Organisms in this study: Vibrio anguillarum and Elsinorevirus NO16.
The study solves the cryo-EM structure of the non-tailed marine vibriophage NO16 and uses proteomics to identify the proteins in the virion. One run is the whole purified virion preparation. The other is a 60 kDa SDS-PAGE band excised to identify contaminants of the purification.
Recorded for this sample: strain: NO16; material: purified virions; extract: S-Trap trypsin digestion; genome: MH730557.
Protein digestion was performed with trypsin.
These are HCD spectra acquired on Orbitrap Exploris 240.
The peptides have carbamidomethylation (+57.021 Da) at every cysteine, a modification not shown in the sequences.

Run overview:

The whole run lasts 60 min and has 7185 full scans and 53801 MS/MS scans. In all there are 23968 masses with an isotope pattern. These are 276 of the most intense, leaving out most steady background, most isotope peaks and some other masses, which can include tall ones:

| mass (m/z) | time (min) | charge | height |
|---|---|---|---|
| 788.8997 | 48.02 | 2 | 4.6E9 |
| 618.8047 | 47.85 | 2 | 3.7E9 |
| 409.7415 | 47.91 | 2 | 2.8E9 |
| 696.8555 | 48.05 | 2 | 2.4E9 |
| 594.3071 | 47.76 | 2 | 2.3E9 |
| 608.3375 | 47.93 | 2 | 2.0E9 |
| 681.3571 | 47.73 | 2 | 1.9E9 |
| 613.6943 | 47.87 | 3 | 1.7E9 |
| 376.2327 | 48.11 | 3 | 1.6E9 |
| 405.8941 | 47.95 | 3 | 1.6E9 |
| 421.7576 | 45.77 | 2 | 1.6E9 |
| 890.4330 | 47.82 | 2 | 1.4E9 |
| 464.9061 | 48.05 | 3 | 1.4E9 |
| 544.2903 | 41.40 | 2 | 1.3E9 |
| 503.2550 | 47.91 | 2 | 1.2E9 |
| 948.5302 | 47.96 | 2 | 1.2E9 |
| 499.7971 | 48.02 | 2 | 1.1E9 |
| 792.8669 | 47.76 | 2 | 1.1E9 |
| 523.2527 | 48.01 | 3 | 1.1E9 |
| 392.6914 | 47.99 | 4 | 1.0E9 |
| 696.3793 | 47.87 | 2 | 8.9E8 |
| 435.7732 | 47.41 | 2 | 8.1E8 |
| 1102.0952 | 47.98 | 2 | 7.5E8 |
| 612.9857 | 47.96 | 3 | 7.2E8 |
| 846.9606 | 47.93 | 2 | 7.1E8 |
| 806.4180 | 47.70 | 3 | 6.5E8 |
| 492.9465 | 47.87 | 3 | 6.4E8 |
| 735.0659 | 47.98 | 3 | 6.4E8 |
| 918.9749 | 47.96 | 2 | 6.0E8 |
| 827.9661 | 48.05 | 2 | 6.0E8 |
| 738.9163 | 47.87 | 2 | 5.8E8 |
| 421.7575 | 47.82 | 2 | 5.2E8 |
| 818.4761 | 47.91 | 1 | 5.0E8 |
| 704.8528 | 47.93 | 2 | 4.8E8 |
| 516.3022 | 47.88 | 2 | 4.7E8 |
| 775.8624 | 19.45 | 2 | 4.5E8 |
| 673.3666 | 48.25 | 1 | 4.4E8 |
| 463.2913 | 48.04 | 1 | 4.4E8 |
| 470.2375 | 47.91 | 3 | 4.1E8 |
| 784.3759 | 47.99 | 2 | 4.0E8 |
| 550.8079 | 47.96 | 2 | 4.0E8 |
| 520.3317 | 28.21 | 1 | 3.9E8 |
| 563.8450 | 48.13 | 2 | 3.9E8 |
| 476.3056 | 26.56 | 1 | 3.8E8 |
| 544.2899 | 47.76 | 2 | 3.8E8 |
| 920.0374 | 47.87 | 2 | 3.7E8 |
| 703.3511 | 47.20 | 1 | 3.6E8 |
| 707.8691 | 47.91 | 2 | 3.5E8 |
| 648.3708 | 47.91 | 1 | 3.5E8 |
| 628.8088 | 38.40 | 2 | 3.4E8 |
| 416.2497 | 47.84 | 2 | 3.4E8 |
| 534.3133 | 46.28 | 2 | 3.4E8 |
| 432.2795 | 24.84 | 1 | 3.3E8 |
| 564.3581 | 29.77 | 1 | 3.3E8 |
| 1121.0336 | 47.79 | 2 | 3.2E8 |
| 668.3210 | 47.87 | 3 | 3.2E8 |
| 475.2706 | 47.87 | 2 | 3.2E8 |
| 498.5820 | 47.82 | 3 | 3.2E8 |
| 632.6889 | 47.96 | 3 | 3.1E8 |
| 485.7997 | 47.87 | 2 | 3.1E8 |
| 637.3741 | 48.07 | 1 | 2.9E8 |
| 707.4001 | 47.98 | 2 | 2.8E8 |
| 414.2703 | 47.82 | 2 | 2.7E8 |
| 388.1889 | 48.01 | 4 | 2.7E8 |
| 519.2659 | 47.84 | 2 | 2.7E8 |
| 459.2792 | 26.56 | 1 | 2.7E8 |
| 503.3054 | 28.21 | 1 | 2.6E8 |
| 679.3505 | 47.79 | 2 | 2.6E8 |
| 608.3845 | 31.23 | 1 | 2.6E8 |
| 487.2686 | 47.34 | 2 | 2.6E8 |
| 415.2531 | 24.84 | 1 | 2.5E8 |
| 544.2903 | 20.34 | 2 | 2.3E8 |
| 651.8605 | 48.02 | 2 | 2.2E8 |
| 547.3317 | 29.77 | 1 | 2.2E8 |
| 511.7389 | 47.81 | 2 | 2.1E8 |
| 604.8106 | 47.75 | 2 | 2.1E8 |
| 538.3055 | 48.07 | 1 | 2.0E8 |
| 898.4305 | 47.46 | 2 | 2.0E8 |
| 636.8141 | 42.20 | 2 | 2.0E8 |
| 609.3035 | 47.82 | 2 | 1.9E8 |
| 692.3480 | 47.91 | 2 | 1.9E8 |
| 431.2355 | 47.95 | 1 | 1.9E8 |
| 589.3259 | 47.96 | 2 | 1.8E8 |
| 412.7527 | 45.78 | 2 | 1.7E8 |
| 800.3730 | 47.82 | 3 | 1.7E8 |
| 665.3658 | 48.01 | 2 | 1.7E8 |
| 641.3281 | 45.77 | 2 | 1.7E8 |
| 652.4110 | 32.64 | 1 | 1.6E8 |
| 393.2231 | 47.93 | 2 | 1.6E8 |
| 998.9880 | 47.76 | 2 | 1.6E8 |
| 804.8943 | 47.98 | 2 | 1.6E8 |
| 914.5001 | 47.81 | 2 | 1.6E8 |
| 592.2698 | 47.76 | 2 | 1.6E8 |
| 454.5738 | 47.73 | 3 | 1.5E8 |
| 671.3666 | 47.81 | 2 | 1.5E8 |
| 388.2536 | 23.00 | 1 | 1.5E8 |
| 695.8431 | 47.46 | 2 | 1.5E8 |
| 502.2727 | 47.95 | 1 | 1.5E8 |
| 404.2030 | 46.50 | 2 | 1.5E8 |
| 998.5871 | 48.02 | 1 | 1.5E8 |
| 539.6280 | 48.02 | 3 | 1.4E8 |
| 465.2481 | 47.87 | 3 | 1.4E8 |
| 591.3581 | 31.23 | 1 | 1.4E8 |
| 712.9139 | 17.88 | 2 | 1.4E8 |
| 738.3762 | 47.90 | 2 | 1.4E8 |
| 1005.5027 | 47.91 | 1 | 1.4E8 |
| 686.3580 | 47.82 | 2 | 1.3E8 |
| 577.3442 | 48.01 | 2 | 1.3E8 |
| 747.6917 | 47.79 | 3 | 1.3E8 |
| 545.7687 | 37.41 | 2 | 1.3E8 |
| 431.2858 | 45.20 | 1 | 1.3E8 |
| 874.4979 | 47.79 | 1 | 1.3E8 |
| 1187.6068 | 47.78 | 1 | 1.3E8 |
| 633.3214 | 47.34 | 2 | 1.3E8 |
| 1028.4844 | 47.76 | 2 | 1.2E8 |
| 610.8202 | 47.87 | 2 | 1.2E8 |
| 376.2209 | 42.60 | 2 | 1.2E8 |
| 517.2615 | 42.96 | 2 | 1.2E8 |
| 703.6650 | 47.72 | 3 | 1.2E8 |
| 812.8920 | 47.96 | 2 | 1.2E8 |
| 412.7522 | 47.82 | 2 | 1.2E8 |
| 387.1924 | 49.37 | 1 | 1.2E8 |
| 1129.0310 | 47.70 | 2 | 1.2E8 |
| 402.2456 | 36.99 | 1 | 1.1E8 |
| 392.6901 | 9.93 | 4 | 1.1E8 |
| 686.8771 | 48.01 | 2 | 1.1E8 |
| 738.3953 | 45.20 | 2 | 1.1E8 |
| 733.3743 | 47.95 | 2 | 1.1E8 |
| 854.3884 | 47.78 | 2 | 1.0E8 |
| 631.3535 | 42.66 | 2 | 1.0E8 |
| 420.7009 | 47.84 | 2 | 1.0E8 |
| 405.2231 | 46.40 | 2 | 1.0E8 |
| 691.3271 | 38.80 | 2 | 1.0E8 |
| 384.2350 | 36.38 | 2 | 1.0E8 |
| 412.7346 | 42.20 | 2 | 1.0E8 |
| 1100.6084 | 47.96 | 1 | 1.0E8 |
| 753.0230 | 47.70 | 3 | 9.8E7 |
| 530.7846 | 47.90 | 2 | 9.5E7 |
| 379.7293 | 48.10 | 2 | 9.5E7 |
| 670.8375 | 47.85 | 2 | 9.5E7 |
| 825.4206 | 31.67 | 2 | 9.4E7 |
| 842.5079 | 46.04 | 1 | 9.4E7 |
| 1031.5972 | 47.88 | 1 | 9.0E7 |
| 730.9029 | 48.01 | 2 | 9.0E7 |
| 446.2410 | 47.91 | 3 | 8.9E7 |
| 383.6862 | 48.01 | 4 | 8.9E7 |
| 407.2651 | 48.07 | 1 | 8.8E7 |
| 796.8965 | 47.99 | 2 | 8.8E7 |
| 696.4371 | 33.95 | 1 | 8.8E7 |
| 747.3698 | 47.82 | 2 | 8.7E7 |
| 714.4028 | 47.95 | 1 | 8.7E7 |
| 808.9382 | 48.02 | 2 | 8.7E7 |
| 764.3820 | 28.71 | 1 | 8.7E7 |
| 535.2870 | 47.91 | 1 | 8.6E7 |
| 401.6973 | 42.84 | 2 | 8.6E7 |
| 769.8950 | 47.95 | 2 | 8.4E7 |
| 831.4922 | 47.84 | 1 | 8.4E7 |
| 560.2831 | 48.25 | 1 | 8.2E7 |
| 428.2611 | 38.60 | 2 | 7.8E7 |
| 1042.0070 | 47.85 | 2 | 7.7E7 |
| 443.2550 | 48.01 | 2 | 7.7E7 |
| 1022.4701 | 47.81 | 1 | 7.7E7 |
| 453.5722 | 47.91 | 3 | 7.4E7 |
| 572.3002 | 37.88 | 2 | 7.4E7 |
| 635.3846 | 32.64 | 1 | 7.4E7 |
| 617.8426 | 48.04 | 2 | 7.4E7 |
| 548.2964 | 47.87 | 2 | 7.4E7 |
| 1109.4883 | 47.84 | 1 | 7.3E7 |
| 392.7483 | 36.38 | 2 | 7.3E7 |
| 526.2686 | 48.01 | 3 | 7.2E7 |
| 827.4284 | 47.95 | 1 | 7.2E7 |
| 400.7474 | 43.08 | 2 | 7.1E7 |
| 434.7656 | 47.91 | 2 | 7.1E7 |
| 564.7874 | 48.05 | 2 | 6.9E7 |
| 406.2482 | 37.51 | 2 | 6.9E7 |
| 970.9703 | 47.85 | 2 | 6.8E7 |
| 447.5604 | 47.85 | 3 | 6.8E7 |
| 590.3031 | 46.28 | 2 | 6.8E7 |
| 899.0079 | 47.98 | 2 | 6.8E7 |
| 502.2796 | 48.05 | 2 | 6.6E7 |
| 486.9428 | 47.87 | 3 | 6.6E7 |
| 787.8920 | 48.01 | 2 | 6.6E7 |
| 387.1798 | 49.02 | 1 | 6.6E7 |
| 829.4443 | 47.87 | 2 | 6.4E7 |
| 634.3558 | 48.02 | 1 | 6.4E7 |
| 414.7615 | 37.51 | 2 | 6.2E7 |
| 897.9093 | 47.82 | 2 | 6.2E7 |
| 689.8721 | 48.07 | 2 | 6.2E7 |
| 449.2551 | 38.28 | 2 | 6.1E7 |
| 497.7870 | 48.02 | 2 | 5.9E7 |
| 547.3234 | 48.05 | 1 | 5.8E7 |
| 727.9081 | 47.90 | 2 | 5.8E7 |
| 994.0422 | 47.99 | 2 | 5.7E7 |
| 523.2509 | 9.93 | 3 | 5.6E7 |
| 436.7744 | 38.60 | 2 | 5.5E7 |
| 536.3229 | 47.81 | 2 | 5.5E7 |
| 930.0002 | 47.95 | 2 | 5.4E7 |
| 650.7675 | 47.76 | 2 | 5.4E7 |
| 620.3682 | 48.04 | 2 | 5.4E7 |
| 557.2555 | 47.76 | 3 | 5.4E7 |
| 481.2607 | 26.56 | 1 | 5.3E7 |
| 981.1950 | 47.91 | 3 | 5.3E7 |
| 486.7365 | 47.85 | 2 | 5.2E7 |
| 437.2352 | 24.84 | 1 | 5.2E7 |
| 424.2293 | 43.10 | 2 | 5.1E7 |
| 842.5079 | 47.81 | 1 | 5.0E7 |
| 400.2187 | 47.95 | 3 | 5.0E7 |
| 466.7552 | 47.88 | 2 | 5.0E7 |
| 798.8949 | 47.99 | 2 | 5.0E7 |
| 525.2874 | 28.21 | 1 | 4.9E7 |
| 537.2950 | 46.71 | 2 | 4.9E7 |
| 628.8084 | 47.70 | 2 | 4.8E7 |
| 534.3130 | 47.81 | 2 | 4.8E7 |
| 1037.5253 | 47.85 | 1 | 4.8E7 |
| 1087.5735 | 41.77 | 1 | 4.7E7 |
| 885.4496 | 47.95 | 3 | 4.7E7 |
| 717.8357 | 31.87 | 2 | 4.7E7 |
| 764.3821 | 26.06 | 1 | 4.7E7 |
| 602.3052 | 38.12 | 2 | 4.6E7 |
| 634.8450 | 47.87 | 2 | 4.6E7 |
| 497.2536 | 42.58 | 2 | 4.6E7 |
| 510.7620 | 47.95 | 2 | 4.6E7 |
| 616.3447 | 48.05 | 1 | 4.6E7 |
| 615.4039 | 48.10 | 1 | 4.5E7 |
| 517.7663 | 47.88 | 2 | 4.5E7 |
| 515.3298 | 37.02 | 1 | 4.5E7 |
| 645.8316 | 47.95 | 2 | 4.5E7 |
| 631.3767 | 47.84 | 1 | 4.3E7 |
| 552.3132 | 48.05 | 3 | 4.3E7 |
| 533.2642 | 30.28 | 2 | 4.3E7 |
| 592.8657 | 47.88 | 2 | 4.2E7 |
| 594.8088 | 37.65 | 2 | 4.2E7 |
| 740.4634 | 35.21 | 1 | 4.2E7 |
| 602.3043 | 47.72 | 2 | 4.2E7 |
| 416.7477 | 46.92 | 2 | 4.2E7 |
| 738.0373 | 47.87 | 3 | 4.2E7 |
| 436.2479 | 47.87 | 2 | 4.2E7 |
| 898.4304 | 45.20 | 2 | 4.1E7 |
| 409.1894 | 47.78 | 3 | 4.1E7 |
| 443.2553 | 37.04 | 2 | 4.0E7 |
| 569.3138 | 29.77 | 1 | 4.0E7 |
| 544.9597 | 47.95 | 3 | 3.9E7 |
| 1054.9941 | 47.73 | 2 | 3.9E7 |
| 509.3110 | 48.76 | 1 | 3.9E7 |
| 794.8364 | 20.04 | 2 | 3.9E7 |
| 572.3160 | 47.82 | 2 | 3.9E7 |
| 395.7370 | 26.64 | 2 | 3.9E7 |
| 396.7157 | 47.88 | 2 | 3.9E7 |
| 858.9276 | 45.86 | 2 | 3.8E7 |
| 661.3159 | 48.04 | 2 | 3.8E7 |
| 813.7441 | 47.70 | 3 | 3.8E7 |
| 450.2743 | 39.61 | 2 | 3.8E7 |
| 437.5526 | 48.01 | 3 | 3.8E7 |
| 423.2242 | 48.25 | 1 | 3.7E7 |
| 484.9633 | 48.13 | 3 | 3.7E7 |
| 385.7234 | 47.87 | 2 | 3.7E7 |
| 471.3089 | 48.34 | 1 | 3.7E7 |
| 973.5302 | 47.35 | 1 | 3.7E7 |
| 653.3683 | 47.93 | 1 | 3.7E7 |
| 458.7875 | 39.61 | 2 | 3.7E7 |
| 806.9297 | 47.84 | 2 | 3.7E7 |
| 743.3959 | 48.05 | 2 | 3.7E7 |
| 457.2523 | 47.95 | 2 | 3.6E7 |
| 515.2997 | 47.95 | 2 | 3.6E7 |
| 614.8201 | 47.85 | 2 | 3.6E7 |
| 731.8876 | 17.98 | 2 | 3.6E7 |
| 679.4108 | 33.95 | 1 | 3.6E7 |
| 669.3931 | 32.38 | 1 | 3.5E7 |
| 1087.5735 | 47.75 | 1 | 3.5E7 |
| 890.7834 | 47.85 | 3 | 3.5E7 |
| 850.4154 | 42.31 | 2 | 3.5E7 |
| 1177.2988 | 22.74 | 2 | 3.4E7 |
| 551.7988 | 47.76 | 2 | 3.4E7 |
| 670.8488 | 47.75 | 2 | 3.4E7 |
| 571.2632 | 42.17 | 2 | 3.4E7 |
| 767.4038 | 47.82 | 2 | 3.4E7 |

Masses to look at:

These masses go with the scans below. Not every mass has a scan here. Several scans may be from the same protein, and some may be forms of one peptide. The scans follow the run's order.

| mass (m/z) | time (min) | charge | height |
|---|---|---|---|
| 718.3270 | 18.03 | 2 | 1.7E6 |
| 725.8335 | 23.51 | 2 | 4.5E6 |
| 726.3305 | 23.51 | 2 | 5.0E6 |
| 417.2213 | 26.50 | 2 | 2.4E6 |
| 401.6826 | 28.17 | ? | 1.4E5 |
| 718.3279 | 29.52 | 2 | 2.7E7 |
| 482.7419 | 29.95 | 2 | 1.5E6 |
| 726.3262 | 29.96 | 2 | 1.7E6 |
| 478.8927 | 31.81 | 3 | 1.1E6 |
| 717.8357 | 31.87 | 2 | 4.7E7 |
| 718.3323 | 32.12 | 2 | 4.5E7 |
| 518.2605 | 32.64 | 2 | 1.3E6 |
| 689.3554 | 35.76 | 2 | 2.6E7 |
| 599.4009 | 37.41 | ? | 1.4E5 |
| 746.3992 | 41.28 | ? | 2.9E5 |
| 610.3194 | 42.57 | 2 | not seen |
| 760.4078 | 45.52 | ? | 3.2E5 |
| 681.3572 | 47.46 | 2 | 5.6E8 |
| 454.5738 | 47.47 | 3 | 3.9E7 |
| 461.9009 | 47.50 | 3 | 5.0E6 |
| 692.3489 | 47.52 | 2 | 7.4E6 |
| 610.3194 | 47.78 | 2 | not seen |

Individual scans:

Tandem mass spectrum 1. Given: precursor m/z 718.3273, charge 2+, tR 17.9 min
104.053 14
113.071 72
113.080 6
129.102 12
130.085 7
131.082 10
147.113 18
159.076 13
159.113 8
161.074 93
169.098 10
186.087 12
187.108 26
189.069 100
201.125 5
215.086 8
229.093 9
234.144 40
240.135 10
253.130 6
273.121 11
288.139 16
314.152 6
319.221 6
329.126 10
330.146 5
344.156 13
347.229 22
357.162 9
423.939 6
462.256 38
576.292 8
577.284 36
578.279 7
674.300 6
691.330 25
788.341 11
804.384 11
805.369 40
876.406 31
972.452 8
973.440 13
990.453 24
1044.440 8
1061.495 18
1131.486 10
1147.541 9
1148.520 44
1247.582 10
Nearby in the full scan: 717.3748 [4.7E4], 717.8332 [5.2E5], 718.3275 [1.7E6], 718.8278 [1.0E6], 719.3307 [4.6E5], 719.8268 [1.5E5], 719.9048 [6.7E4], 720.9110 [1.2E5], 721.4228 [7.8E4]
Best candidate: GMVSANANNN[Deamidated]DLSK
Reliability: 0.90
Lower-ranked matches: GMVSANANN[Deamidated]NDLSK 0.10
The doubt is over which residue is modified.
From: Chemotaxis protein (EAY07_15835, A0ABD4KSX3)
Peaks accounted for under the best match: b2 at 189.069, a2 at 161.074, y11 at 1148.520, y2 at 234.144, y7 at 805.369, y4 at 462.256, y5 at 577.284, y8 at 876.406, internal VS at 187.108, y6 at 691.330, y9 at 990.453, y3 at 347.229, y10 at 1061.495, y1 at 147.113, b3 at 288.139, imm(M) at 104.053, internal SA at 159.076, internal SANA at 344.156, y1-H2O at 129.102, internal AN at 186.087, internal SAN at 273.121, y7-NH3 at 788.341, y11-NH3 at 1131.486, internal SA-CO at 131.082, y12 at 1247.582, internal VS-H2O at 169.098, b4-H2O at 357.162, internal NN at 229.093, internal VS-CO at 159.113, y1-NH3 at 130.085, y6-NH3 at 674.300, internal LS at 201.125

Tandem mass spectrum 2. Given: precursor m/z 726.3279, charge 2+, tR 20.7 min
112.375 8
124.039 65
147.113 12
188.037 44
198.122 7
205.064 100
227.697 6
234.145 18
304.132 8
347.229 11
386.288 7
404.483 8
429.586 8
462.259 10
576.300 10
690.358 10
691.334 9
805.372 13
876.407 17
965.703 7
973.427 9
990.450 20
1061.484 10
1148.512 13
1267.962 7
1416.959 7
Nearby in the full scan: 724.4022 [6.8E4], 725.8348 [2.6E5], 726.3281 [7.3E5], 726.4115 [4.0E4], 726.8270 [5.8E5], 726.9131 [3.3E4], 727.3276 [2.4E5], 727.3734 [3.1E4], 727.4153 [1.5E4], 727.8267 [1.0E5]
Compared with scan 1, this peptide measures about 16.00 Da heavier. Shared peaks include that scan's y3, y4, y6, y7, y8, y9, y10 and y11. Moved by the same mass: scan 1's b2 to 205.064, b3 to 304.132.
Best candidate: GM[Oxidation]VSANANN[Deamidated]NDLSK
Reliability: 0.75
Lower-ranked matches: GM[Oxidation]VSANAN[Deamidated]NNDLSK 0.10; GM[Oxidation]VSANANNN[Deamidated]DLSK 0.10
The doubt is over which residue is modified.
From: Chemotaxis protein (EAY07_15835, A0ABD4KSX3)
Peaks accounted for under the best match: b2 at 205.064, y9 at 990.450, y2 at 234.145, y8 at 876.407, y11 at 1148.512, y7 at 805.372, y1 at 147.113, y3 at 347.229, y5 at 576.300, y4 at 462.259, y10 at 1061.484, y9-NH3 at 973.427, y6 at 691.334, b3 at 304.132

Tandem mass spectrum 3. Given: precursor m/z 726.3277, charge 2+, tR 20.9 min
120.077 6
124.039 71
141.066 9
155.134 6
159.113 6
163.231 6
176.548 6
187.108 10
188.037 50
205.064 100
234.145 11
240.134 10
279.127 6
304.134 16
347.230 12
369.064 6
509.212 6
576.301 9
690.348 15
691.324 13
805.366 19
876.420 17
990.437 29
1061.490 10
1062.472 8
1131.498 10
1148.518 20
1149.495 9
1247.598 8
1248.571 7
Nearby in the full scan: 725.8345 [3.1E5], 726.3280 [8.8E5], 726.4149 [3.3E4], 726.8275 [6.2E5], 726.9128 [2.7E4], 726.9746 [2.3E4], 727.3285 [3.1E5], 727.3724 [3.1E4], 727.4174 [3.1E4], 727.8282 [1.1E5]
Compared with scan 1, this peptide measures about 16.00 Da heavier. The peaks in common include that scan's y2, y3, y7, y8, y9, y10, y11 and y12. Shifted by that mass: scan 1's b2 to 205.064, b3 to 304.134.
Best candidate: GM[Oxidation]VSANAN[Deamidated]NNDLSK
Reliability: 0.50
Lower-ranked matches: GM[Oxidation]VSANANN[Deamidated]NDLSK 0.40
The doubt is over which residue is modified.
From: Chemotaxis protein (EAY07_15835, A0ABD4KSX3)
Peaks accounted for under the best match: b2 at 205.064, y9 at 990.437, y11 at 1148.518, y7 at 805.366, y8 at 876.420, b3 at 304.134, y6 at 690.348, y3 at 347.230, y2 at 234.145, internal VS at 187.108, y11-NH3 at 1131.498, y10 at 1061.490, b3-CH4SO at 240.134, b2-CH4SO at 141.066, y5 at 576.301, y12 at 1247.598, internal VS-CO at 159.113

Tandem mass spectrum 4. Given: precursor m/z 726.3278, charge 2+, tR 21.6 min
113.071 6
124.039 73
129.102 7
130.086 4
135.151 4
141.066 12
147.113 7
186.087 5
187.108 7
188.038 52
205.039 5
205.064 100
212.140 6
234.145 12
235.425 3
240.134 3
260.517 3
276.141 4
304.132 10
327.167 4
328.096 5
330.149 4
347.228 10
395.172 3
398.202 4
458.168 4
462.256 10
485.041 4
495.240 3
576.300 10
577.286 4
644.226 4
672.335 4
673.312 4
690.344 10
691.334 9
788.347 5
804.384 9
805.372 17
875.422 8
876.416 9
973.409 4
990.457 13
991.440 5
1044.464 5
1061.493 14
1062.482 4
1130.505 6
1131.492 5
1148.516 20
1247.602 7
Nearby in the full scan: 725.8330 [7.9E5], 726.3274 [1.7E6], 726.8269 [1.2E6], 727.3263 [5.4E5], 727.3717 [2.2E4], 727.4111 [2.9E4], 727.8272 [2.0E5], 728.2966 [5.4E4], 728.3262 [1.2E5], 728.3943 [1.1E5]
Compared with scan 1, this peptide measures about 16.00 Da heavier. Shared peaks include scan 1's y3, y4, y7, y8, y9, y10, y11 and y12. Moved by the same mass: that scan's b2 to 205.064, b3 to 304.132.
Best candidate: GM[Oxidation]VSANAN[Deamidated]NNDLSK
Reliability: 0.80
Lower-ranked matches: GM[Oxidation]VSANANNN[Deamidated]DLSK 0.10; GM[Oxidation]VSANANN[Deamidated]NDLSK 0.05
The doubt is over which residue is modified.
From: Chemotaxis protein (EAY07_15835, A0ABD4KSX3)
Peaks accounted for under the best match: b2 at 205.064, y11 at 1148.516, y7 at 805.372, y10 at 1061.493, y9 at 990.457, y2 at 234.145, b2-CH4SO at 141.066, y3 at 347.228, y5 at 576.300, y4 at 462.256, b3 at 304.132, y6 at 690.344, y8 at 876.416, internal VS at 187.108, y1 at 147.113, y12 at 1247.602, y1-H2O at 129.102, y11-H2O at 1130.505, y11-NH3 at 1131.492, y10-NH3 at 1044.464, internal AN at 186.087, y7-NH3 at 788.347, a3 at 276.141, y1-NH3 at 130.086, y9-NH3 at 973.409, y6-H2O at 672.335, b4-CH4SO at 327.167, b5-CH4SO at 398.202, y6-NH3 at 673.312, b3-CH4SO at 240.134

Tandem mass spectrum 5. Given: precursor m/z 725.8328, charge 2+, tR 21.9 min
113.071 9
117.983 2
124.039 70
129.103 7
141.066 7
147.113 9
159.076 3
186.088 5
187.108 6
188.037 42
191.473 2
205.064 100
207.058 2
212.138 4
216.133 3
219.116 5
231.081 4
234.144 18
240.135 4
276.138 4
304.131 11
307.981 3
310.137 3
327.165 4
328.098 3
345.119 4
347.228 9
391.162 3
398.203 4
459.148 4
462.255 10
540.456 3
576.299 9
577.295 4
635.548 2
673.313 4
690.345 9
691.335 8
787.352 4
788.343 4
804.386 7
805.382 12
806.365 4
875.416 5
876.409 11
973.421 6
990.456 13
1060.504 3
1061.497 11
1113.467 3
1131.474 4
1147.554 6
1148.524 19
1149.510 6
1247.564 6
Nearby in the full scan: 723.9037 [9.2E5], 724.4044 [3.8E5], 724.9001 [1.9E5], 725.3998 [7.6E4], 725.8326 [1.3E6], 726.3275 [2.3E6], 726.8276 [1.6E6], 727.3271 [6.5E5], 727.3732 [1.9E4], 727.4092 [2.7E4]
Compared with scan 1, the neutral mass is about 15.01 Da heavier. Recurring here: that scan's y1, y2, y3 and y4.
Best candidate: GM[Oxidation]VSANANNNDLSK
Reliability: 0.99
From: Chemotaxis protein (EAY07_15835, A0ABD4KSX3)
Peaks accounted for: b2 at 205.064, y2 at 234.144, b3 at 304.131, y4 at 462.255, y5 at 576.299, y3 at 347.228, y6 at 690.345, y1 at 147.113, y7 at 804.386, b2-CH4SO at 141.066, y1-H2O at 129.103, internal VS at 187.108, y8 at 875.416, internal AN at 186.088, a3 at 276.138, b4-CH4SO at 327.165, y6-NH3 at 673.313, y7-NH3 at 787.352, b5-CH4SO at 398.203, b3-CH4SO at 240.135, internal SA at 159.076, y2-H2O at 216.133, y10 at 1060.504, b4 at 391.162

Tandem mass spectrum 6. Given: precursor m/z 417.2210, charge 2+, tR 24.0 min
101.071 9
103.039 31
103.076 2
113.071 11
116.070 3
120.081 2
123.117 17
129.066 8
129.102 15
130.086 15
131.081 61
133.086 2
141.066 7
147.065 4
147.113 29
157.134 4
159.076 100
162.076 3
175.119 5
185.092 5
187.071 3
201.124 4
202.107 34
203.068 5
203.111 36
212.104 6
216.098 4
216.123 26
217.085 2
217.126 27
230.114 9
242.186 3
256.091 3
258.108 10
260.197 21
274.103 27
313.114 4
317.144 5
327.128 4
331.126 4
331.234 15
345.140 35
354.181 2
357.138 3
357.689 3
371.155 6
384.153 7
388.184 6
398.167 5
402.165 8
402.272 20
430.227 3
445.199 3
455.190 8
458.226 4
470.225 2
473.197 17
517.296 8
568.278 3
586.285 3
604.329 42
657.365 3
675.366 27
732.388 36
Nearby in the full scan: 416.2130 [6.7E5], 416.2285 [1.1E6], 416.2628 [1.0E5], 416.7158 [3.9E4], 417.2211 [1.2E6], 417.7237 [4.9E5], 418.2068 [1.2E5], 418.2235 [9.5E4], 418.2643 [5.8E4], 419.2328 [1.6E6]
Best candidate: TGASDAAIK
Reliability: 0.99
From: Chemotaxis protein (EAY07_15835, A0ABD4KSX3)
Peaks accounted for: b2 at 159.076, a2 at 131.081, y6 at 604.329, y8 at 732.388, internal ASDA at 345.140, y1 at 147.113, internal ASD at 274.103, y7 at 675.366, y2 at 260.197, y4 at 402.272, y1-NH3 at 130.086, y1-H2O at 129.102, y3 at 331.234, internal DAA at 258.108, internal GA-CO at 101.071, b3 at 230.114, y5 at 517.296, internal GA at 129.066, b2-H2O at 141.066, b3-H2O at 212.104, internal SD at 203.068, b4 at 317.144, internal GASD at 331.126, internal GAS at 216.098, internal ASD-H2O at 256.091, internal DA at 187.071, y2-H2O at 242.186, y8-H2O++ at 357.689

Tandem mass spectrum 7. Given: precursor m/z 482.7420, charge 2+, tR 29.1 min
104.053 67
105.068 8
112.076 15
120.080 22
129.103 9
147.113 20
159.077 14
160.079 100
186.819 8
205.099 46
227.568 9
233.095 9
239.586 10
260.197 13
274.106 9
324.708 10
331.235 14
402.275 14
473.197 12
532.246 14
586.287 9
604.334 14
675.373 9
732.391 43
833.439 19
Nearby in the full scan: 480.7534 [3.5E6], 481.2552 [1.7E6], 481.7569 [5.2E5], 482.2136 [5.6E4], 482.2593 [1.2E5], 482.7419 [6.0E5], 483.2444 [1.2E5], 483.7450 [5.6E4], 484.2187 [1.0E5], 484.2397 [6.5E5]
Compared with scan 6, this peptide measures about 131.04 Da heavier. Shared peaks include that scan's y1, y2, y3, y4, y6, y7 and y8.
Best candidate: MTGASDAAIK
Reliability: 0.99
From: Chemotaxis protein (EAY07_15835, A0ABD4KSX3)
Peaks accounted for: imm(M) at 104.053, a2 at 205.099, y8 at 732.391, y1 at 147.113, y9 at 833.439, y6 at 604.334, y3 at 331.235, y4 at 402.275, internal TG at 159.077, y2 at 260.197, y7 at 675.373, b2 at 233.095, y1-H2O at 129.103, internal ASD at 274.106

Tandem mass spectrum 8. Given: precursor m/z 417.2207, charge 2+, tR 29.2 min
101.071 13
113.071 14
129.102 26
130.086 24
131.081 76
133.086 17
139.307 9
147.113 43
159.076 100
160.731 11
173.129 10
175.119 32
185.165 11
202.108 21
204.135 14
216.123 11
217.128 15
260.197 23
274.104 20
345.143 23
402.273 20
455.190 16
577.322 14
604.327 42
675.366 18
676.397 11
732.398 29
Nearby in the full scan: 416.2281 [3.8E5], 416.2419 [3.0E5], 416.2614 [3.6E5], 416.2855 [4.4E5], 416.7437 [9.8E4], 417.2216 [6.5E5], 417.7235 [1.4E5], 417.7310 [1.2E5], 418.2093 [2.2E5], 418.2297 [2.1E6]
The same precursor as scan 6, but 5 min later. Shared peaks include that scan's b2, y1, y2, y4, y6, y7 and y8.
Best candidate: TGASDAAIK
Reliability: 0.99
From: Chemotaxis protein (EAY07_15835, A0ABD4KSX3)
Peaks accounted for: b2 at 159.076, a2 at 131.081, y1 at 147.113, y6 at 604.327, y8 at 732.398, y1-H2O at 129.102, y1-NH3 at 130.086, y2 at 260.197, internal ASDA at 345.143, internal ASD at 274.104, y4 at 402.273, y7 at 675.366

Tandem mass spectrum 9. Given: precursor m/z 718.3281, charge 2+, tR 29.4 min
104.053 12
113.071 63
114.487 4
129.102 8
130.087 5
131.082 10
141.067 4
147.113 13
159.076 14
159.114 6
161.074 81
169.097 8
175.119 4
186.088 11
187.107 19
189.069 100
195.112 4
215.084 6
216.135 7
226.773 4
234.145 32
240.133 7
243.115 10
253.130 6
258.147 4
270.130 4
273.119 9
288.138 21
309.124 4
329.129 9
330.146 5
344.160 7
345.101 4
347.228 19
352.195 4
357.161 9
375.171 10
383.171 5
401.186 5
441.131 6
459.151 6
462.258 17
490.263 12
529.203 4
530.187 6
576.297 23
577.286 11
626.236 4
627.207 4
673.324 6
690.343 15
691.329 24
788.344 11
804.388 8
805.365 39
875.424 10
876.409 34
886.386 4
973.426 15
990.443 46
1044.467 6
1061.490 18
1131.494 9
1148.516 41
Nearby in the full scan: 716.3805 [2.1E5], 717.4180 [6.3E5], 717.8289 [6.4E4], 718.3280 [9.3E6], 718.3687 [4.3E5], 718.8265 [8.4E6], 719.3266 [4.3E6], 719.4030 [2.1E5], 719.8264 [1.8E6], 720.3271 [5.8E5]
Same precursor as scan 1, but 11 min later. A modification may sit on another residue here, which would move the fragments between the two sites. Shared peaks include scan 1's y2, y3, y4, y7, y8, y9, y10 and y11.
Best candidate: GMVSANAN[Deamidated]NNDLSK
Reliability: 0.55
Lower-ranked matches: GMVSANANNN[Deamidated]DLSK 0.25; GMVSANANN[Deamidated]NDLSK 0.20
The doubt is over which residue is modified.
From: Chemotaxis protein (EAY07_15835, A0ABD4KSX3)
Peaks accounted for under the best match: b2 at 189.069, a2 at 161.074, y9 at 990.443, y11 at 1148.516, y7 at 805.365, y8 at 876.409, y2 at 234.145, y5 at 576.297, b3 at 288.138, internal VS at 187.107, y3 at 347.228, y10 at 1061.490, y4 at 462.258, y9-NH3 at 973.426, y6 at 690.343, internal SA at 159.076, y1 at 147.113, imm(M) at 104.053, y7-NH3 at 788.344, internal AN at 186.088, b4 at 375.171, internal SA-CO at 131.082, y11-NH3 at 1131.494, b4-H2O at 357.161, internal SAN at 273.119, internal VS-H2O at 169.097, y1-H2O at 129.102, internal VSA-H2O at 240.133, y2-H2O at 216.135, y6-NH3 at 673.324, y10-NH3 at 1044.467, internal VS-CO at 159.114, y1-NH3 at 130.087, internal SA-H2O at 141.067, b3-H2O at 270.130, internal VSA at 258.147

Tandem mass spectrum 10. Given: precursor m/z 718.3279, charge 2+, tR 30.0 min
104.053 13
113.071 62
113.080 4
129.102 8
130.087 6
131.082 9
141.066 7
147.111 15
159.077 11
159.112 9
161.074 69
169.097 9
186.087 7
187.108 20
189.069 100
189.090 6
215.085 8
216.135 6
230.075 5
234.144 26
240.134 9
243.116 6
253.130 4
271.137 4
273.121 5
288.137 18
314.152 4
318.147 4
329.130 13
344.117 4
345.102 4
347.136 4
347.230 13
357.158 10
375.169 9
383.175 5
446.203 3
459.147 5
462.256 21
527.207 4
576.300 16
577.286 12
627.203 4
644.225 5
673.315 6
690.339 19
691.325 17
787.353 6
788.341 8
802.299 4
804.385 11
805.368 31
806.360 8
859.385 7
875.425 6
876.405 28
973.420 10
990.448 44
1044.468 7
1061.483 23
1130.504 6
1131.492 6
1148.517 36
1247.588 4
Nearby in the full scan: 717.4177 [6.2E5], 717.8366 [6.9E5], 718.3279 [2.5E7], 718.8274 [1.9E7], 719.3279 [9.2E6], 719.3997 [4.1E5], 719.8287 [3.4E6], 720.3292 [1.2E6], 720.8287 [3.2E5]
Best candidate: GMVSANAN[Deamidated]NNDLSK
Reliability: 0.45
Lower-ranked matches: GMVSANANN[Deamidated]NDLSK 0.40; GMVSANANNN[Deamidated]DLSK 0.10
The doubt is over which residue is modified.
From: Chemotaxis protein (EAY07_15835, A0ABD4KSX3)
Peaks accounted for under the best match: b2 at 189.069, a2 at 161.074, y9 at 990.448, y11 at 1148.517, y7 at 805.368, y8 at 876.405, y2 at 234.144, y10 at 1061.483, y4 at 462.256, internal VS at 187.108, y6 at 690.339, b3 at 288.137, y5 at 576.300, y1 at 147.111, y3 at 347.230, imm(M) at 104.053, internal SA at 159.077, y9-NH3 at 973.420, b4-H2O at 357.158, internal SA-CO at 131.082, internal VS-H2O at 169.097, b4 at 375.169, internal VS-CO at 159.112, y7-NH3 at 788.341, y1-H2O at 129.102, internal SA-H2O at 141.066, y8-NH3 at 859.385, internal AN at 186.087, y11-NH3 at 1131.492, y2-H2O at 216.135, y11-H2O at 1130.504, y6-NH3 at 673.315, y7-H2O at 787.353, y1-NH3 at 130.087, internal N[Deamidated]N at 230.075, internal N[Deamidated]NND at 459.147, internal SAN at 273.121, internal N[Deamidated]NN at 344.117, y12 at 1247.588, internal MVS at 318.147, b5 at 446.203

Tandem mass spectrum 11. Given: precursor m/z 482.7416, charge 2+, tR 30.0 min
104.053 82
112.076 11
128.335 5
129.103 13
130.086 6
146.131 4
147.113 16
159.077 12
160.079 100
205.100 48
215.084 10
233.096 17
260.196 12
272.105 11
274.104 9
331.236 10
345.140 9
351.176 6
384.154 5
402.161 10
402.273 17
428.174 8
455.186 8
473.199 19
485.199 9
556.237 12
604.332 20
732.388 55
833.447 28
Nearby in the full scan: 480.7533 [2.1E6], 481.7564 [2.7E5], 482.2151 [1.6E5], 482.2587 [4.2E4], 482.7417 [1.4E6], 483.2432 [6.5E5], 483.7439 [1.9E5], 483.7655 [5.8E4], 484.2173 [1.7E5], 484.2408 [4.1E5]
Same precursor as scan 7. Shared peaks include scan 7's b2, y1, y2, y3, y4, y6, y8 and y9.
Best candidate: MTGASDAAIK
Reliability: 0.99
From: Chemotaxis protein (EAY07_15835, A0ABD4KSX3)
Peaks accounted for: imm(M) at 104.053, y8 at 732.388, a2 at 205.100, y9 at 833.447, y6 at 604.332, y4 at 402.273, b2 at 233.096, y1 at 147.113, y1-H2O at 129.103, y2 at 260.196, internal TG at 159.077, b3-H2O at 272.105, b2-H2O at 215.084, y3 at 331.236, internal ASDA at 345.140, internal ASD at 274.104, y1-NH3 at 130.086

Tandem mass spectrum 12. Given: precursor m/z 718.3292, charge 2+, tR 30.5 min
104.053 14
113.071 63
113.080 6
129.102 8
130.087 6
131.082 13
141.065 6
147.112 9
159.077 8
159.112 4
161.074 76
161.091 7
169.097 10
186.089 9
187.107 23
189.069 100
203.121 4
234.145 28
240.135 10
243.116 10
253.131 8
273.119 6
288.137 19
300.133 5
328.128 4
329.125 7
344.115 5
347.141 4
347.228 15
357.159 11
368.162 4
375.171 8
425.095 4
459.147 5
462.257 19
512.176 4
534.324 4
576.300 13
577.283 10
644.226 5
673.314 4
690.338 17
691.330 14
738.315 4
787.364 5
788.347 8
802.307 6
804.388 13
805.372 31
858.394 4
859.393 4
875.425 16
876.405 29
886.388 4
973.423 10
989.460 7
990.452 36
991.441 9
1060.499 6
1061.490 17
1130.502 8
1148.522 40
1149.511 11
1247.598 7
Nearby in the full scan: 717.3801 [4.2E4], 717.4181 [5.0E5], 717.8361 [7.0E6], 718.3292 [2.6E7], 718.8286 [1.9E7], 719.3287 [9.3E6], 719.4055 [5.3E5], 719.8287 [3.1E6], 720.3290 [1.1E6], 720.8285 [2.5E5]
Best candidate: GMVSANANNN[Deamidated]DLSK
Reliability: 0.35
Lower-ranked matches: GMVSANANN[Deamidated]NDLSK 0.30; GMVSANAN[Deamidated]NNDLSK 0.20; GMVSAN[Deamidated]ANNNDLSK 0.10
The doubt is over which residue is modified.
From: Chemotaxis protein (EAY07_15835, A0ABD4KSX3)
Peaks accounted for under the best match: b2 at 189.069, a2 at 161.074, y11 at 1148.522, y9 at 990.452, y7 at 805.372, y8 at 876.405, y2 at 234.145, internal VS at 187.107, y4 at 462.257, b3 at 288.137, y10 at 1061.490, y3 at 347.228, y6 at 691.330, imm(M) at 104.053, internal SA-CO at 131.082, b4-H2O at 357.159, y5 at 577.283, y9-NH3 at 973.423, internal VS-H2O at 169.097, y1 at 147.112, internal AN at 186.089, y7-NH3 at 788.347, y1-H2O at 129.102, y11-H2O at 1130.502, b4 at 375.171, internal SA at 159.077, y12 at 1247.598, y1-NH3 at 130.087, internal SA-H2O at 141.065, internal SAN at 273.119, internal NNN[Deamidated]D at 459.147, y7-H2O at 787.364, internal NAN at 300.133, internal VS-CO at 159.112, y8-NH3 at 859.393, y8-H2O at 858.394, y6-H2O at 673.314

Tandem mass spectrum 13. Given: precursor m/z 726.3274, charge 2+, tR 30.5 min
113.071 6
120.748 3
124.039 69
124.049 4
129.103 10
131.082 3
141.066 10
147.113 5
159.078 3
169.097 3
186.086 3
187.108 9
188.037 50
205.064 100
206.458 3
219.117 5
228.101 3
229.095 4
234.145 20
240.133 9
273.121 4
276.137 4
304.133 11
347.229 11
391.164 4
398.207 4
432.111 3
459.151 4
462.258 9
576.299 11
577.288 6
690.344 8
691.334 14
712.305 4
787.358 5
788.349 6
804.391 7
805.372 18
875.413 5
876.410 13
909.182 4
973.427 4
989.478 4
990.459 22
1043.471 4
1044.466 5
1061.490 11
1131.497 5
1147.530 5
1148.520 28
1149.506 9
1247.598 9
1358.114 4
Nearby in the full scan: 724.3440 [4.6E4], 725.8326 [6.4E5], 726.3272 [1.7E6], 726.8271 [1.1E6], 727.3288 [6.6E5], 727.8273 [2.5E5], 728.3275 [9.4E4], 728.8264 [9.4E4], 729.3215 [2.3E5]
Best candidate: GM[Oxidation]VSANAN[Deamidated]NNDLSK
Reliability: 0.45
Lower-ranked matches: GM[Oxidation]VSANANN[Deamidated]NDLSK 0.25; GM[Oxidation]VSANANNN[Deamidated]DLSK 0.25
The doubt is over which residue is modified.
From: Chemotaxis protein (EAY07_15835, A0ABD4KSX3)
Peaks accounted for under the best match: b2 at 205.064, y11 at 1148.520, y9 at 990.459, y2 at 234.145, y7 at 805.372, y8 at 876.410, y10 at 1061.490, y5 at 576.299, b3 at 304.133, y3 at 347.229, y1-H2O at 129.103, b2-CH4SO at 141.066, internal VS at 187.108, y4 at 462.258, y12 at 1247.598, b3-CH4SO at 240.133, y6 at 690.344, y7-NH3 at 788.349, y1 at 147.113, y7-H2O at 787.358, y10-NH3 at 1044.466, y11-NH3 at 1131.497, internal N[Deamidated]NND at 459.151, y9-NH3 at 973.427, b4 at 391.164, internal NN at 229.095, a3 at 276.137, internal SAN at 273.121, b5-CH4SO at 398.207, y10-H2O at 1043.471, internal VS-H2O at 169.097, internal SA at 159.078, internal SA-CO at 131.082, internal AN at 186.086

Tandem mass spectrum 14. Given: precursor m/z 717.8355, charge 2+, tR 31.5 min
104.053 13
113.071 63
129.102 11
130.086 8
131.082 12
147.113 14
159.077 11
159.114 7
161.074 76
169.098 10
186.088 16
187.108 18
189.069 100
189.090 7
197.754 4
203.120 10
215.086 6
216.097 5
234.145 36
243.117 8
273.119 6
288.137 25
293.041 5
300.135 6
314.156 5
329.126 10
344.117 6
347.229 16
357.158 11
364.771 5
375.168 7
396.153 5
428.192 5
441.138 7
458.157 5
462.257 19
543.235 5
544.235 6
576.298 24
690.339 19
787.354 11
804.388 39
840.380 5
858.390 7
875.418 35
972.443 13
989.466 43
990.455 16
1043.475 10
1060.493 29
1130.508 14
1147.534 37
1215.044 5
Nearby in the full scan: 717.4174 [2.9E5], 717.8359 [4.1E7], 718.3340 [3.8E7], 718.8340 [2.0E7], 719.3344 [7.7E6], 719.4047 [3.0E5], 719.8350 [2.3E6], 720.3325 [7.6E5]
Against scan 1, this peptide measures about 0.98 Da lighter. Recurring here: scan 1's b2, b3, y1, y2, y3 and y4. Moved by the same mass: that scan's y5 to 576.298, y6 to 690.339, y7 to 804.388, y8 to 875.418, y9 to 989.466.
Best candidate: GMVSANANNNDLSK
Reliability: 0.99
From: Chemotaxis protein (EAY07_15835, A0ABD4KSX3)
Peaks accounted for: b2 at 189.069, a2 at 161.074, y9 at 989.466, y7 at 804.388, y11 at 1147.534, y2 at 234.145, y8 at 875.418, y10 at 1060.493, b3 at 288.137, y5 at 576.298, y6 at 690.339, y4 at 462.257, internal VS at 187.108, y3 at 347.229, internal AN at 186.088, y11-NH3 at 1130.508, y1 at 147.113, imm(M) at 104.053, y9-NH3 at 972.443, internal SA-CO at 131.082, y7-NH3 at 787.354, b4-H2O at 357.158, internal SA at 159.077, y1-H2O at 129.102, y10-NH3 at 1043.475, internal VS-H2O at 169.098, y1-NH3 at 130.086, b4 at 375.168, y8-NH3 at 858.390, internal VS-CO at 159.114, internal NND at 344.117, internal SAN at 273.119, b5-H2O at 428.192

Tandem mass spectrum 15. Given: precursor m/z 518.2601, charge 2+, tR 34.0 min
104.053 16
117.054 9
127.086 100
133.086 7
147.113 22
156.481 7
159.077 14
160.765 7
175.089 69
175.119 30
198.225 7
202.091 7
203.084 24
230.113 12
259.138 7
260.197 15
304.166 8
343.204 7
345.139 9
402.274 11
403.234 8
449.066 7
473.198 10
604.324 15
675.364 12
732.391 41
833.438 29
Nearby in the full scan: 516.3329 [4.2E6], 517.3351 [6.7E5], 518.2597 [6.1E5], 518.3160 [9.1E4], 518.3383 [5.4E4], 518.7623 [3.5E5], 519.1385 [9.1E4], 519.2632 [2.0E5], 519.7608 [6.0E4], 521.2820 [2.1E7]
Compared with scan 7, this peptide measures about 71.04 Da heavier. Shared peaks include that scan's y1, y2, y4, y6, y7, y8 and y9.
Best candidate: AMTGASDAAIK
Reliability: 0.99
From: Chemotaxis protein (EAY07_15835, A0ABD4KSX3)
Peaks accounted for: a2 at 175.089, y8 at 732.391, y9 at 833.438, b2 at 203.084, y1 at 147.113, imm(M) at 104.053, y6 at 604.324, y2 at 260.197, internal TG at 159.077, y7 at 675.364, internal TGA at 230.113, y4 at 402.274, internal ASDA at 345.139

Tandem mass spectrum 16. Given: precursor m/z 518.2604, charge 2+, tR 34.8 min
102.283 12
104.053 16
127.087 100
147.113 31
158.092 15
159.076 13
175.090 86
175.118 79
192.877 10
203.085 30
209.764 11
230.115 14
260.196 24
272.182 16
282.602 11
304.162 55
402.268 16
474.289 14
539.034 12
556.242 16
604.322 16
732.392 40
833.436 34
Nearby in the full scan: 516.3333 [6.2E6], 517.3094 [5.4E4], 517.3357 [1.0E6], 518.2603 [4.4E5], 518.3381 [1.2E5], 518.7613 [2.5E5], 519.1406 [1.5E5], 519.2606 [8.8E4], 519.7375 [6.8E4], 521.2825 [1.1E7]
The same precursor as scan 15. Recurring here: that scan's b2, y1, y2, y4, y6, y8 and y9.
Best candidate: AMTGASDAAIK
Reliability: 0.99
From: Chemotaxis protein (EAY07_15835, A0ABD4KSX3)
Peaks accounted for: a2 at 175.090, y8 at 732.392, y9 at 833.436, y1 at 147.113, b2 at 203.085, y2 at 260.196, y6 at 604.322, imm(M) at 104.053, y4 at 402.268, internal TGA at 230.115, internal TG at 159.076

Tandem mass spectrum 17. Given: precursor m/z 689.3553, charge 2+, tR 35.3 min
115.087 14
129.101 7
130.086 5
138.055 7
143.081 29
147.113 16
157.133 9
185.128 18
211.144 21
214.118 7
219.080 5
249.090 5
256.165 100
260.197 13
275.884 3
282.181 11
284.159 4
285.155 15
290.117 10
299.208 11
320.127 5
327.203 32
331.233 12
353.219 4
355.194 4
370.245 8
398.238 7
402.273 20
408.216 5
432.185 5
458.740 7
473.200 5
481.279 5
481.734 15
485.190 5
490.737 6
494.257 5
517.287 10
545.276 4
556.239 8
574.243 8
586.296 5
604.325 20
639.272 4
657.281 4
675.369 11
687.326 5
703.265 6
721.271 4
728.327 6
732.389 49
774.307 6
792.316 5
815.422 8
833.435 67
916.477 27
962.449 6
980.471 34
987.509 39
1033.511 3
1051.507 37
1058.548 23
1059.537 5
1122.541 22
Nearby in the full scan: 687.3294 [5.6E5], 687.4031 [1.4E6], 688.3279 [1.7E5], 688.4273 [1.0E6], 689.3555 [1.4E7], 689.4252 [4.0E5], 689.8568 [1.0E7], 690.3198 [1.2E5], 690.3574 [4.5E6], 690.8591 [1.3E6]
Against scan 16, the neutral mass is about 342.19 Da heavier. Recurring here: scan 16's y1, y2, y4, y6, y8 and y9. Shifted by that mass: scan 16's b2 to 545.276 (b6 here).
Best candidate: AALAAM[Oxidation]TGASDAAIK
Reliability: 0.99
From: Chemotaxis protein (EAY07_15835, A0ABD4KSX3)
Peaks accounted for: b3 at 256.165, y9 at 833.435, y8 at 732.389, y11-CH4SO at 987.509, y11 at 1051.507, y10 at 980.471, b4 at 327.203, b2 at 143.081, y10-CH4SO at 916.477, y12-CH4SO at 1058.548, y12 at 1122.541, y4 at 402.273, y6 at 604.325, internal AL at 185.128, y1 at 147.113, y10-H2O++ at 481.734, a2 at 115.087, y2 at 260.197, y3 at 331.233, y7 at 675.369, a4 at 299.208, internal AAM[Oxidation] at 290.117, internal AL-CO at 157.133, a5 at 370.245, y9-H2O at 815.422, y10-CH4SO++ at 458.740, b5 at 398.238, y1-H2O at 129.101, y10++ at 490.737, y10-H2O at 962.449, internal M[Oxidation]T at 249.090, internal AM[Oxidation] at 219.080, y1-NH3 at 130.086, b6-CH4SO at 481.279, y9-H2O++ at 408.216, internal AM[Oxidation]T at 320.127, b6 at 545.276, y11-H2O at 1033.511

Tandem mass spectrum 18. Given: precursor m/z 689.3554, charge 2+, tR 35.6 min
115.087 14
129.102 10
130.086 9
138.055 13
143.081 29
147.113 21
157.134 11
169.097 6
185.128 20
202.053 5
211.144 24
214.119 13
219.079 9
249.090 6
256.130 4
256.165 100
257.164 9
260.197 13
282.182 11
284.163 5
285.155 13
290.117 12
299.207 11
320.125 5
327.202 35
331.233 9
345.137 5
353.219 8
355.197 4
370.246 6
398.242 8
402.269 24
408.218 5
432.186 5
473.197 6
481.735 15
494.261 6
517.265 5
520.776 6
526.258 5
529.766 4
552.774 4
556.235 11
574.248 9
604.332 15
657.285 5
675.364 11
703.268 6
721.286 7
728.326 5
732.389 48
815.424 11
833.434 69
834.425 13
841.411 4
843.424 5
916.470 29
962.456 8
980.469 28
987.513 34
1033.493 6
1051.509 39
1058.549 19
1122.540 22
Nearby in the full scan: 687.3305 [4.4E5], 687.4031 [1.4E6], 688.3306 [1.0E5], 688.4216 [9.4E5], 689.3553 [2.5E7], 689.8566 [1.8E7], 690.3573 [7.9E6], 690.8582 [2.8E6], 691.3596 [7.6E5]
Same precursor as scan 17 and at about the same time. Shared peaks include scan 17's y4, y6, y7, y8, y9, y10, y11 and y12.
Best candidate: AALAAM[Oxidation]TGASDAAIK
Reliability: 0.99
From: Chemotaxis protein (EAY07_15835, A0ABD4KSX3)
Peaks accounted for: b3 at 256.165, y9 at 833.434, y8 at 732.389, y11 at 1051.509, b4 at 327.202, y11-CH4SO at 987.513, b2 at 143.081, y10-CH4SO at 916.470, y10 at 980.469, y4 at 402.269, y12 at 1122.540, y1 at 147.113, internal AL at 185.128, y12-CH4SO at 1058.549, y10-H2O++ at 481.735, y6 at 604.332, a2 at 115.087, y2 at 260.197, internal AAM[Oxidation] at 290.117, internal AL-CO at 157.134, y7 at 675.364, y9-H2O at 815.424, a4 at 299.207, y1-H2O at 129.102, internal AM[Oxidation] at 219.079, y3 at 331.233, y1-NH3 at 130.086, y10-H2O at 962.456, b5 at 398.242, internal M[Oxidation]T at 249.090, a5 at 370.246, y11-CH4SO++ at 494.261, y11-H2O at 1033.493, y11++ at 526.258, internal ASDA at 345.137, internal AM[Oxidation]T at 320.125, y9-H2O++ at 408.218, y12-H2O++ at 552.774

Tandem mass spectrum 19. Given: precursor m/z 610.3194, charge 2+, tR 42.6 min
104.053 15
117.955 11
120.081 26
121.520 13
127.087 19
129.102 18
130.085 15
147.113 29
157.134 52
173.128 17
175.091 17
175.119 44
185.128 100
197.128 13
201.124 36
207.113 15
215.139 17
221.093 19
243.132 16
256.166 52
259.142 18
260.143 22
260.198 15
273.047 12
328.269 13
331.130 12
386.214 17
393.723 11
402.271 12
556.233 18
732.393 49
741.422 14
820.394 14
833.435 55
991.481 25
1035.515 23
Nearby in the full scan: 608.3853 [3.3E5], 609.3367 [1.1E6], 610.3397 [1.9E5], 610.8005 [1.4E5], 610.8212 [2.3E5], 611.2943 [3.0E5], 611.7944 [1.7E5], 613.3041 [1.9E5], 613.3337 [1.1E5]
Relative to scan 16, the neutral mass is about 184.12 Da heavier. Recurring here: that scan's y1, y2, y4, y8 and y9.
Best candidate: LAAMTGASDAAIK
Reliability: 0.99
From: Chemotaxis protein (EAY07_15835, A0ABD4KSX3)
Peaks accounted for: b2 at 185.128, y9 at 833.435, a2 at 157.134, b3 at 256.166, y8 at 732.393, y1 at 147.113, y11 at 1035.515, y1-H2O at 129.102, imm(M) at 104.053, y2 at 260.198, y1-NH3 at 130.085, y4 at 402.271

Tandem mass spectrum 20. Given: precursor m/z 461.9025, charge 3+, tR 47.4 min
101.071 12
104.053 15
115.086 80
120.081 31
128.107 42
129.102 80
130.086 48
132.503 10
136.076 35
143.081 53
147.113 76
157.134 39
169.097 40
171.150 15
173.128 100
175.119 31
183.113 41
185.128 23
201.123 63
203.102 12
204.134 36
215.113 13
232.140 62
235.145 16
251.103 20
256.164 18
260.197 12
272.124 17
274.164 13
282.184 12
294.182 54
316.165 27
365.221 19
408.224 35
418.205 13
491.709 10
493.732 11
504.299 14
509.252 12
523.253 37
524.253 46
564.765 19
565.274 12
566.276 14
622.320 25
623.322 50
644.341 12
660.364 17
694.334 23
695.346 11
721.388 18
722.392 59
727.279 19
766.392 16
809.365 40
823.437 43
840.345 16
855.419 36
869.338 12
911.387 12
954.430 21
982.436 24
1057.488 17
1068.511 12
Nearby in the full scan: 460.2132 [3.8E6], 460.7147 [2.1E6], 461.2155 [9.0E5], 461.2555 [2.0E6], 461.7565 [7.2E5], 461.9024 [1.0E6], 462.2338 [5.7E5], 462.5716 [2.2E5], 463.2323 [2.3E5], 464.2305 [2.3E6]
Compared with scan 18, this peptide measures about 5.99 Da heavier. Recurring here: scan 18's b2, b3, y1 and y2. Moved by the same mass: that scan's y11 to 1057.488.
Best candidate: AALAAMTGASDAAIK with a sodium ion in place of a proton (+21.982 Da); the site is not settled
Reliability: 0.90
From: Chemotaxis protein (EAY07_15835, A0ABD4KSX3)
Peaks accounted for: a2 at 115.086, y1-H2O at 129.102, y1 at 147.113, b2 at 143.081, y1-NH3 at 130.086, y9 at 855.419, b11 at 982.436, a11 at 954.430, y12++ at 564.765, b3 at 256.164, y11 at 1057.488, imm(M) at 104.053, y2 at 260.197, y10++ at 493.732

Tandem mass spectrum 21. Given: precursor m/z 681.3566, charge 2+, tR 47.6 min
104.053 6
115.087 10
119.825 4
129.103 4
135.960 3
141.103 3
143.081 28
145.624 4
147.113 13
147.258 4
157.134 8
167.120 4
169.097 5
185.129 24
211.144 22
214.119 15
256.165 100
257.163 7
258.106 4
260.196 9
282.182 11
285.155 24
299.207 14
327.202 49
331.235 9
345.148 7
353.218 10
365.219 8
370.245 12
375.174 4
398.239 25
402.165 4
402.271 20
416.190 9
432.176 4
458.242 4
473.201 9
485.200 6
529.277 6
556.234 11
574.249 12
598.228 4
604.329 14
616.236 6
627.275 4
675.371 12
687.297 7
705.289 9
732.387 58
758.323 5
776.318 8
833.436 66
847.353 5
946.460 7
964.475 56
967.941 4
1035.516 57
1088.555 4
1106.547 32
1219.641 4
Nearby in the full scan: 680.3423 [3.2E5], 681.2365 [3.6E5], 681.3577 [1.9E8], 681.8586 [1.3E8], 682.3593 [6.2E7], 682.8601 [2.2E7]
Against scan 17, the neutral mass is about 16.00 Da lighter. The peaks in common include scan 17's y1, y2, y3, y4, y6, y7, y8 and y9. Shifted by that mass: scan 17's b6 to 529.277, y10 to 964.475, y11 to 1035.516, y12 to 1106.547.
Best candidate: AALAAMTGASDAAIK
Reliability: 0.99
From: Chemotaxis protein (EAY07_15835, A0ABD4KSX3)
Peaks accounted for: b3 at 256.165, y9 at 833.436, y8 at 732.387, y11 at 1035.516, y10 at 964.475, b4 at 327.202, y12 at 1106.547, b2 at 143.081, b5 at 398.239, internal AL at 185.129, y4 at 402.271, y6 at 604.329, a4 at 299.207, y1 at 147.113, a5 at 370.245, y7 at 675.371, a2 at 115.087, y2 at 260.196, y3 at 331.235, internal AL-CO at 157.134, y10-H2O at 946.460, imm(M) at 104.053, b6 at 529.277, internal DAA at 258.106, y13 at 1219.641, y1-H2O at 129.103

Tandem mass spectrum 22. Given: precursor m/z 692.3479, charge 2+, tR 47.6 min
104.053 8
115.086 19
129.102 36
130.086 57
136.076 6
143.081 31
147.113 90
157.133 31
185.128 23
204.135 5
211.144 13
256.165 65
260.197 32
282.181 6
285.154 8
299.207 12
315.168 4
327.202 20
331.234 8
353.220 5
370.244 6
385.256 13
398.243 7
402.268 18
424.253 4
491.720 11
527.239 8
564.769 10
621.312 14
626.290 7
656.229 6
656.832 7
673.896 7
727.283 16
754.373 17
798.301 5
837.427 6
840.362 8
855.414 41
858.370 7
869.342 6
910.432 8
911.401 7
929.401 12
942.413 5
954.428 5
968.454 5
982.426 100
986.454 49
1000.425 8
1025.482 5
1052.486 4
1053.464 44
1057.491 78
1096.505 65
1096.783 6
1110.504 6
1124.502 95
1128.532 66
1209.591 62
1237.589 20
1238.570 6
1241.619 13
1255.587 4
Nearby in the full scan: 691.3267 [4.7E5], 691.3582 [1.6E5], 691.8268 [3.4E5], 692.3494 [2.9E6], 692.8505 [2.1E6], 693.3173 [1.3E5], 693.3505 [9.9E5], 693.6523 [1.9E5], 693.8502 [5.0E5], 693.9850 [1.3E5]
The same neutral mass as scan 20, at another charge and at about the same time. Recurring here: scan 20's b2, b3, b11, y1, y2, y9, y11 and y12++.
Best candidate: AALAAMTGASDAAIK + a sodium ion in place of a proton (+21.982 Da) (site open)
Reliability: 0.90
From: Chemotaxis protein (EAY07_15835, A0ABD4KSX3)
Peaks accounted for: b11 at 982.426, b13 at 1124.502, y1 at 147.113, y11 at 1057.491, y12 at 1128.532, b3 at 256.165, a13 at 1096.505, a14 at 1209.591, y1-NH3 at 130.086, y10 at 986.454, b12 at 1053.464, y9 at 855.414, y1-H2O at 129.102, y2 at 260.197, internal AL-CO at 157.133, b2 at 143.081, internal AL at 185.128, b14 at 1237.589, b4 at 327.202, a2 at 115.086, y4 at 402.268, y8 at 754.373, y13++ at 621.312, y13 at 1241.619, a4 at 299.207, y12++ at 564.769, imm(M) at 104.053, y3 at 331.234, y14++ at 656.832, b5 at 398.243, a5 at 370.244, a11 at 954.428, y10-H2O at 968.454

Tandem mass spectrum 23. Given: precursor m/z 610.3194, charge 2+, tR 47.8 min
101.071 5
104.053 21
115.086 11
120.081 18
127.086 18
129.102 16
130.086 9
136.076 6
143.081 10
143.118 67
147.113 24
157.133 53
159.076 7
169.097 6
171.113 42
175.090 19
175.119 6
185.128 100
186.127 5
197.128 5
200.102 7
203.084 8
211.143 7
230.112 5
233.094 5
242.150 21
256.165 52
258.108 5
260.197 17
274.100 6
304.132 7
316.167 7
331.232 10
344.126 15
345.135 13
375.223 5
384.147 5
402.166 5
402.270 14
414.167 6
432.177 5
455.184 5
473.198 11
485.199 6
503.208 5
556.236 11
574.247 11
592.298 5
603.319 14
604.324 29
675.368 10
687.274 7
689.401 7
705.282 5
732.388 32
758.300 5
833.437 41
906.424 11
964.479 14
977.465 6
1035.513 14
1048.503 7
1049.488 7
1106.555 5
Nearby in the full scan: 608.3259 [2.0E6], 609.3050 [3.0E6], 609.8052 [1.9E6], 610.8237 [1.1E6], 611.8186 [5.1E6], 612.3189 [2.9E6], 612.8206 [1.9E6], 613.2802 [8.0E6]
Same precursor as scan 19, but 5 min later. The peaks in common include that scan's b2, b3, y1, y2, y4, y8, y9 and y11.
Best candidate: LAAMTGASDAAIK
Reliability: 0.99
From: Chemotaxis protein (EAY07_15835, A0ABD4KSX3)
Peaks accounted for: b2 at 185.128, a2 at 157.133, b3 at 256.165, y9 at 833.437, y8 at 732.388, y6 at 604.324, y1 at 147.113, imm(M) at 104.053, internal AM-CO at 175.090, y2 at 260.197, y1-H2O at 129.102, y4 at 402.270, y11 at 1035.513, y10 at 964.479, internal AA-CO at 115.086, y3 at 331.232, y7 at 675.368, internal AA at 143.081, y1-NH3 at 130.086, internal AM at 203.084, internal TG at 159.076, internal AMT at 304.132, y12 at 1106.555, internal MT at 233.094, internal DAA at 258.108, internal TGA at 230.112

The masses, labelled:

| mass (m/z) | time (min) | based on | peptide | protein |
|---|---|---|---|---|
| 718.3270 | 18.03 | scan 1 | GMVSANANNN[Deamidated]DLSK (site uncertain) | Chemotaxis protein (A0ABD4KSX3) |
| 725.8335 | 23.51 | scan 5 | GM[Oxidation]VSANANNNDLSK | Chemotaxis protein (A0ABD4KSX3) |
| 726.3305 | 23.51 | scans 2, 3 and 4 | GM[Oxidation]VSANAN[Deamidated]NNDLSK (site uncertain) | Chemotaxis protein (A0ABD4KSX3) |
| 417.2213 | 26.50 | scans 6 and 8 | TGASDAAIK | Chemotaxis protein (A0ABD4KSX3) |
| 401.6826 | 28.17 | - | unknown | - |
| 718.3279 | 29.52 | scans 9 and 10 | GMVSANAN[Deamidated]NNDLSK (site uncertain) | Chemotaxis protein (A0ABD4KSX3) |
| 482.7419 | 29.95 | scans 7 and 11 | MTGASDAAIK | Chemotaxis protein (A0ABD4KSX3) |
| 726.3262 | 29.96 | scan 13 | GM[Oxidation]VSANAN[Deamidated]NNDLSK (site uncertain) | Chemotaxis protein (A0ABD4KSX3) |
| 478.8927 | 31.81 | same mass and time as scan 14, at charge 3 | GMVSANANNNDLSK | Chemotaxis protein (A0ABD4KSX3) |
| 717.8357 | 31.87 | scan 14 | GMVSANANNNDLSK | Chemotaxis protein (A0ABD4KSX3) |
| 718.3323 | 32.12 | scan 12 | GMVSANANNN[Deamidated]DLSK (site uncertain) | Chemotaxis protein (A0ABD4KSX3) |
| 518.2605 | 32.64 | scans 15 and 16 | AMTGASDAAIK | Chemotaxis protein (A0ABD4KSX3) |
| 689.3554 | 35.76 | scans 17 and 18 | AALAAM[Oxidation]TGASDAAIK | Chemotaxis protein (A0ABD4KSX3) |
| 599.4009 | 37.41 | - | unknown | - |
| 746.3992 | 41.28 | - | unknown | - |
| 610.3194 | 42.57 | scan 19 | LAAMTGASDAAIK | Chemotaxis protein (A0ABD4KSX3) |
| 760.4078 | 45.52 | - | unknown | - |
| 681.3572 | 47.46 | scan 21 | AALAAMTGASDAAIK | Chemotaxis protein (A0ABD4KSX3) |
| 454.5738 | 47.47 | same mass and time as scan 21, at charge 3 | AALAAMTGASDAAIK | Chemotaxis protein (A0ABD4KSX3) |
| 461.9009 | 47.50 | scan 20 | AALAAMTGASDAAIK + a sodium ion in place of a proton (+21.982 Da) (site open) | Chemotaxis protein (A0ABD4KSX3) |
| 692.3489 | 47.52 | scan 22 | AALAAMTGASDAAIK + a sodium ion in place of a proton (+21.982 Da) (site open) | Chemotaxis protein (A0ABD4KSX3) |
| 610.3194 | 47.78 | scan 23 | LAAMTGASDAAIK | Chemotaxis protein (A0ABD4KSX3) |

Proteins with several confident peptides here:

- Scans 1, 2, 3, 4, 5, 6, 7, 8, 9, 10, 11, 12, 13, 14, 15, 16, 17, 18, 19, 20, 21, 22 and 23: 6 peptides of Chemotaxis protein (EAY07_15835, A0ABD4KSX3). These scans cover residues 53-81 of its 149 residues.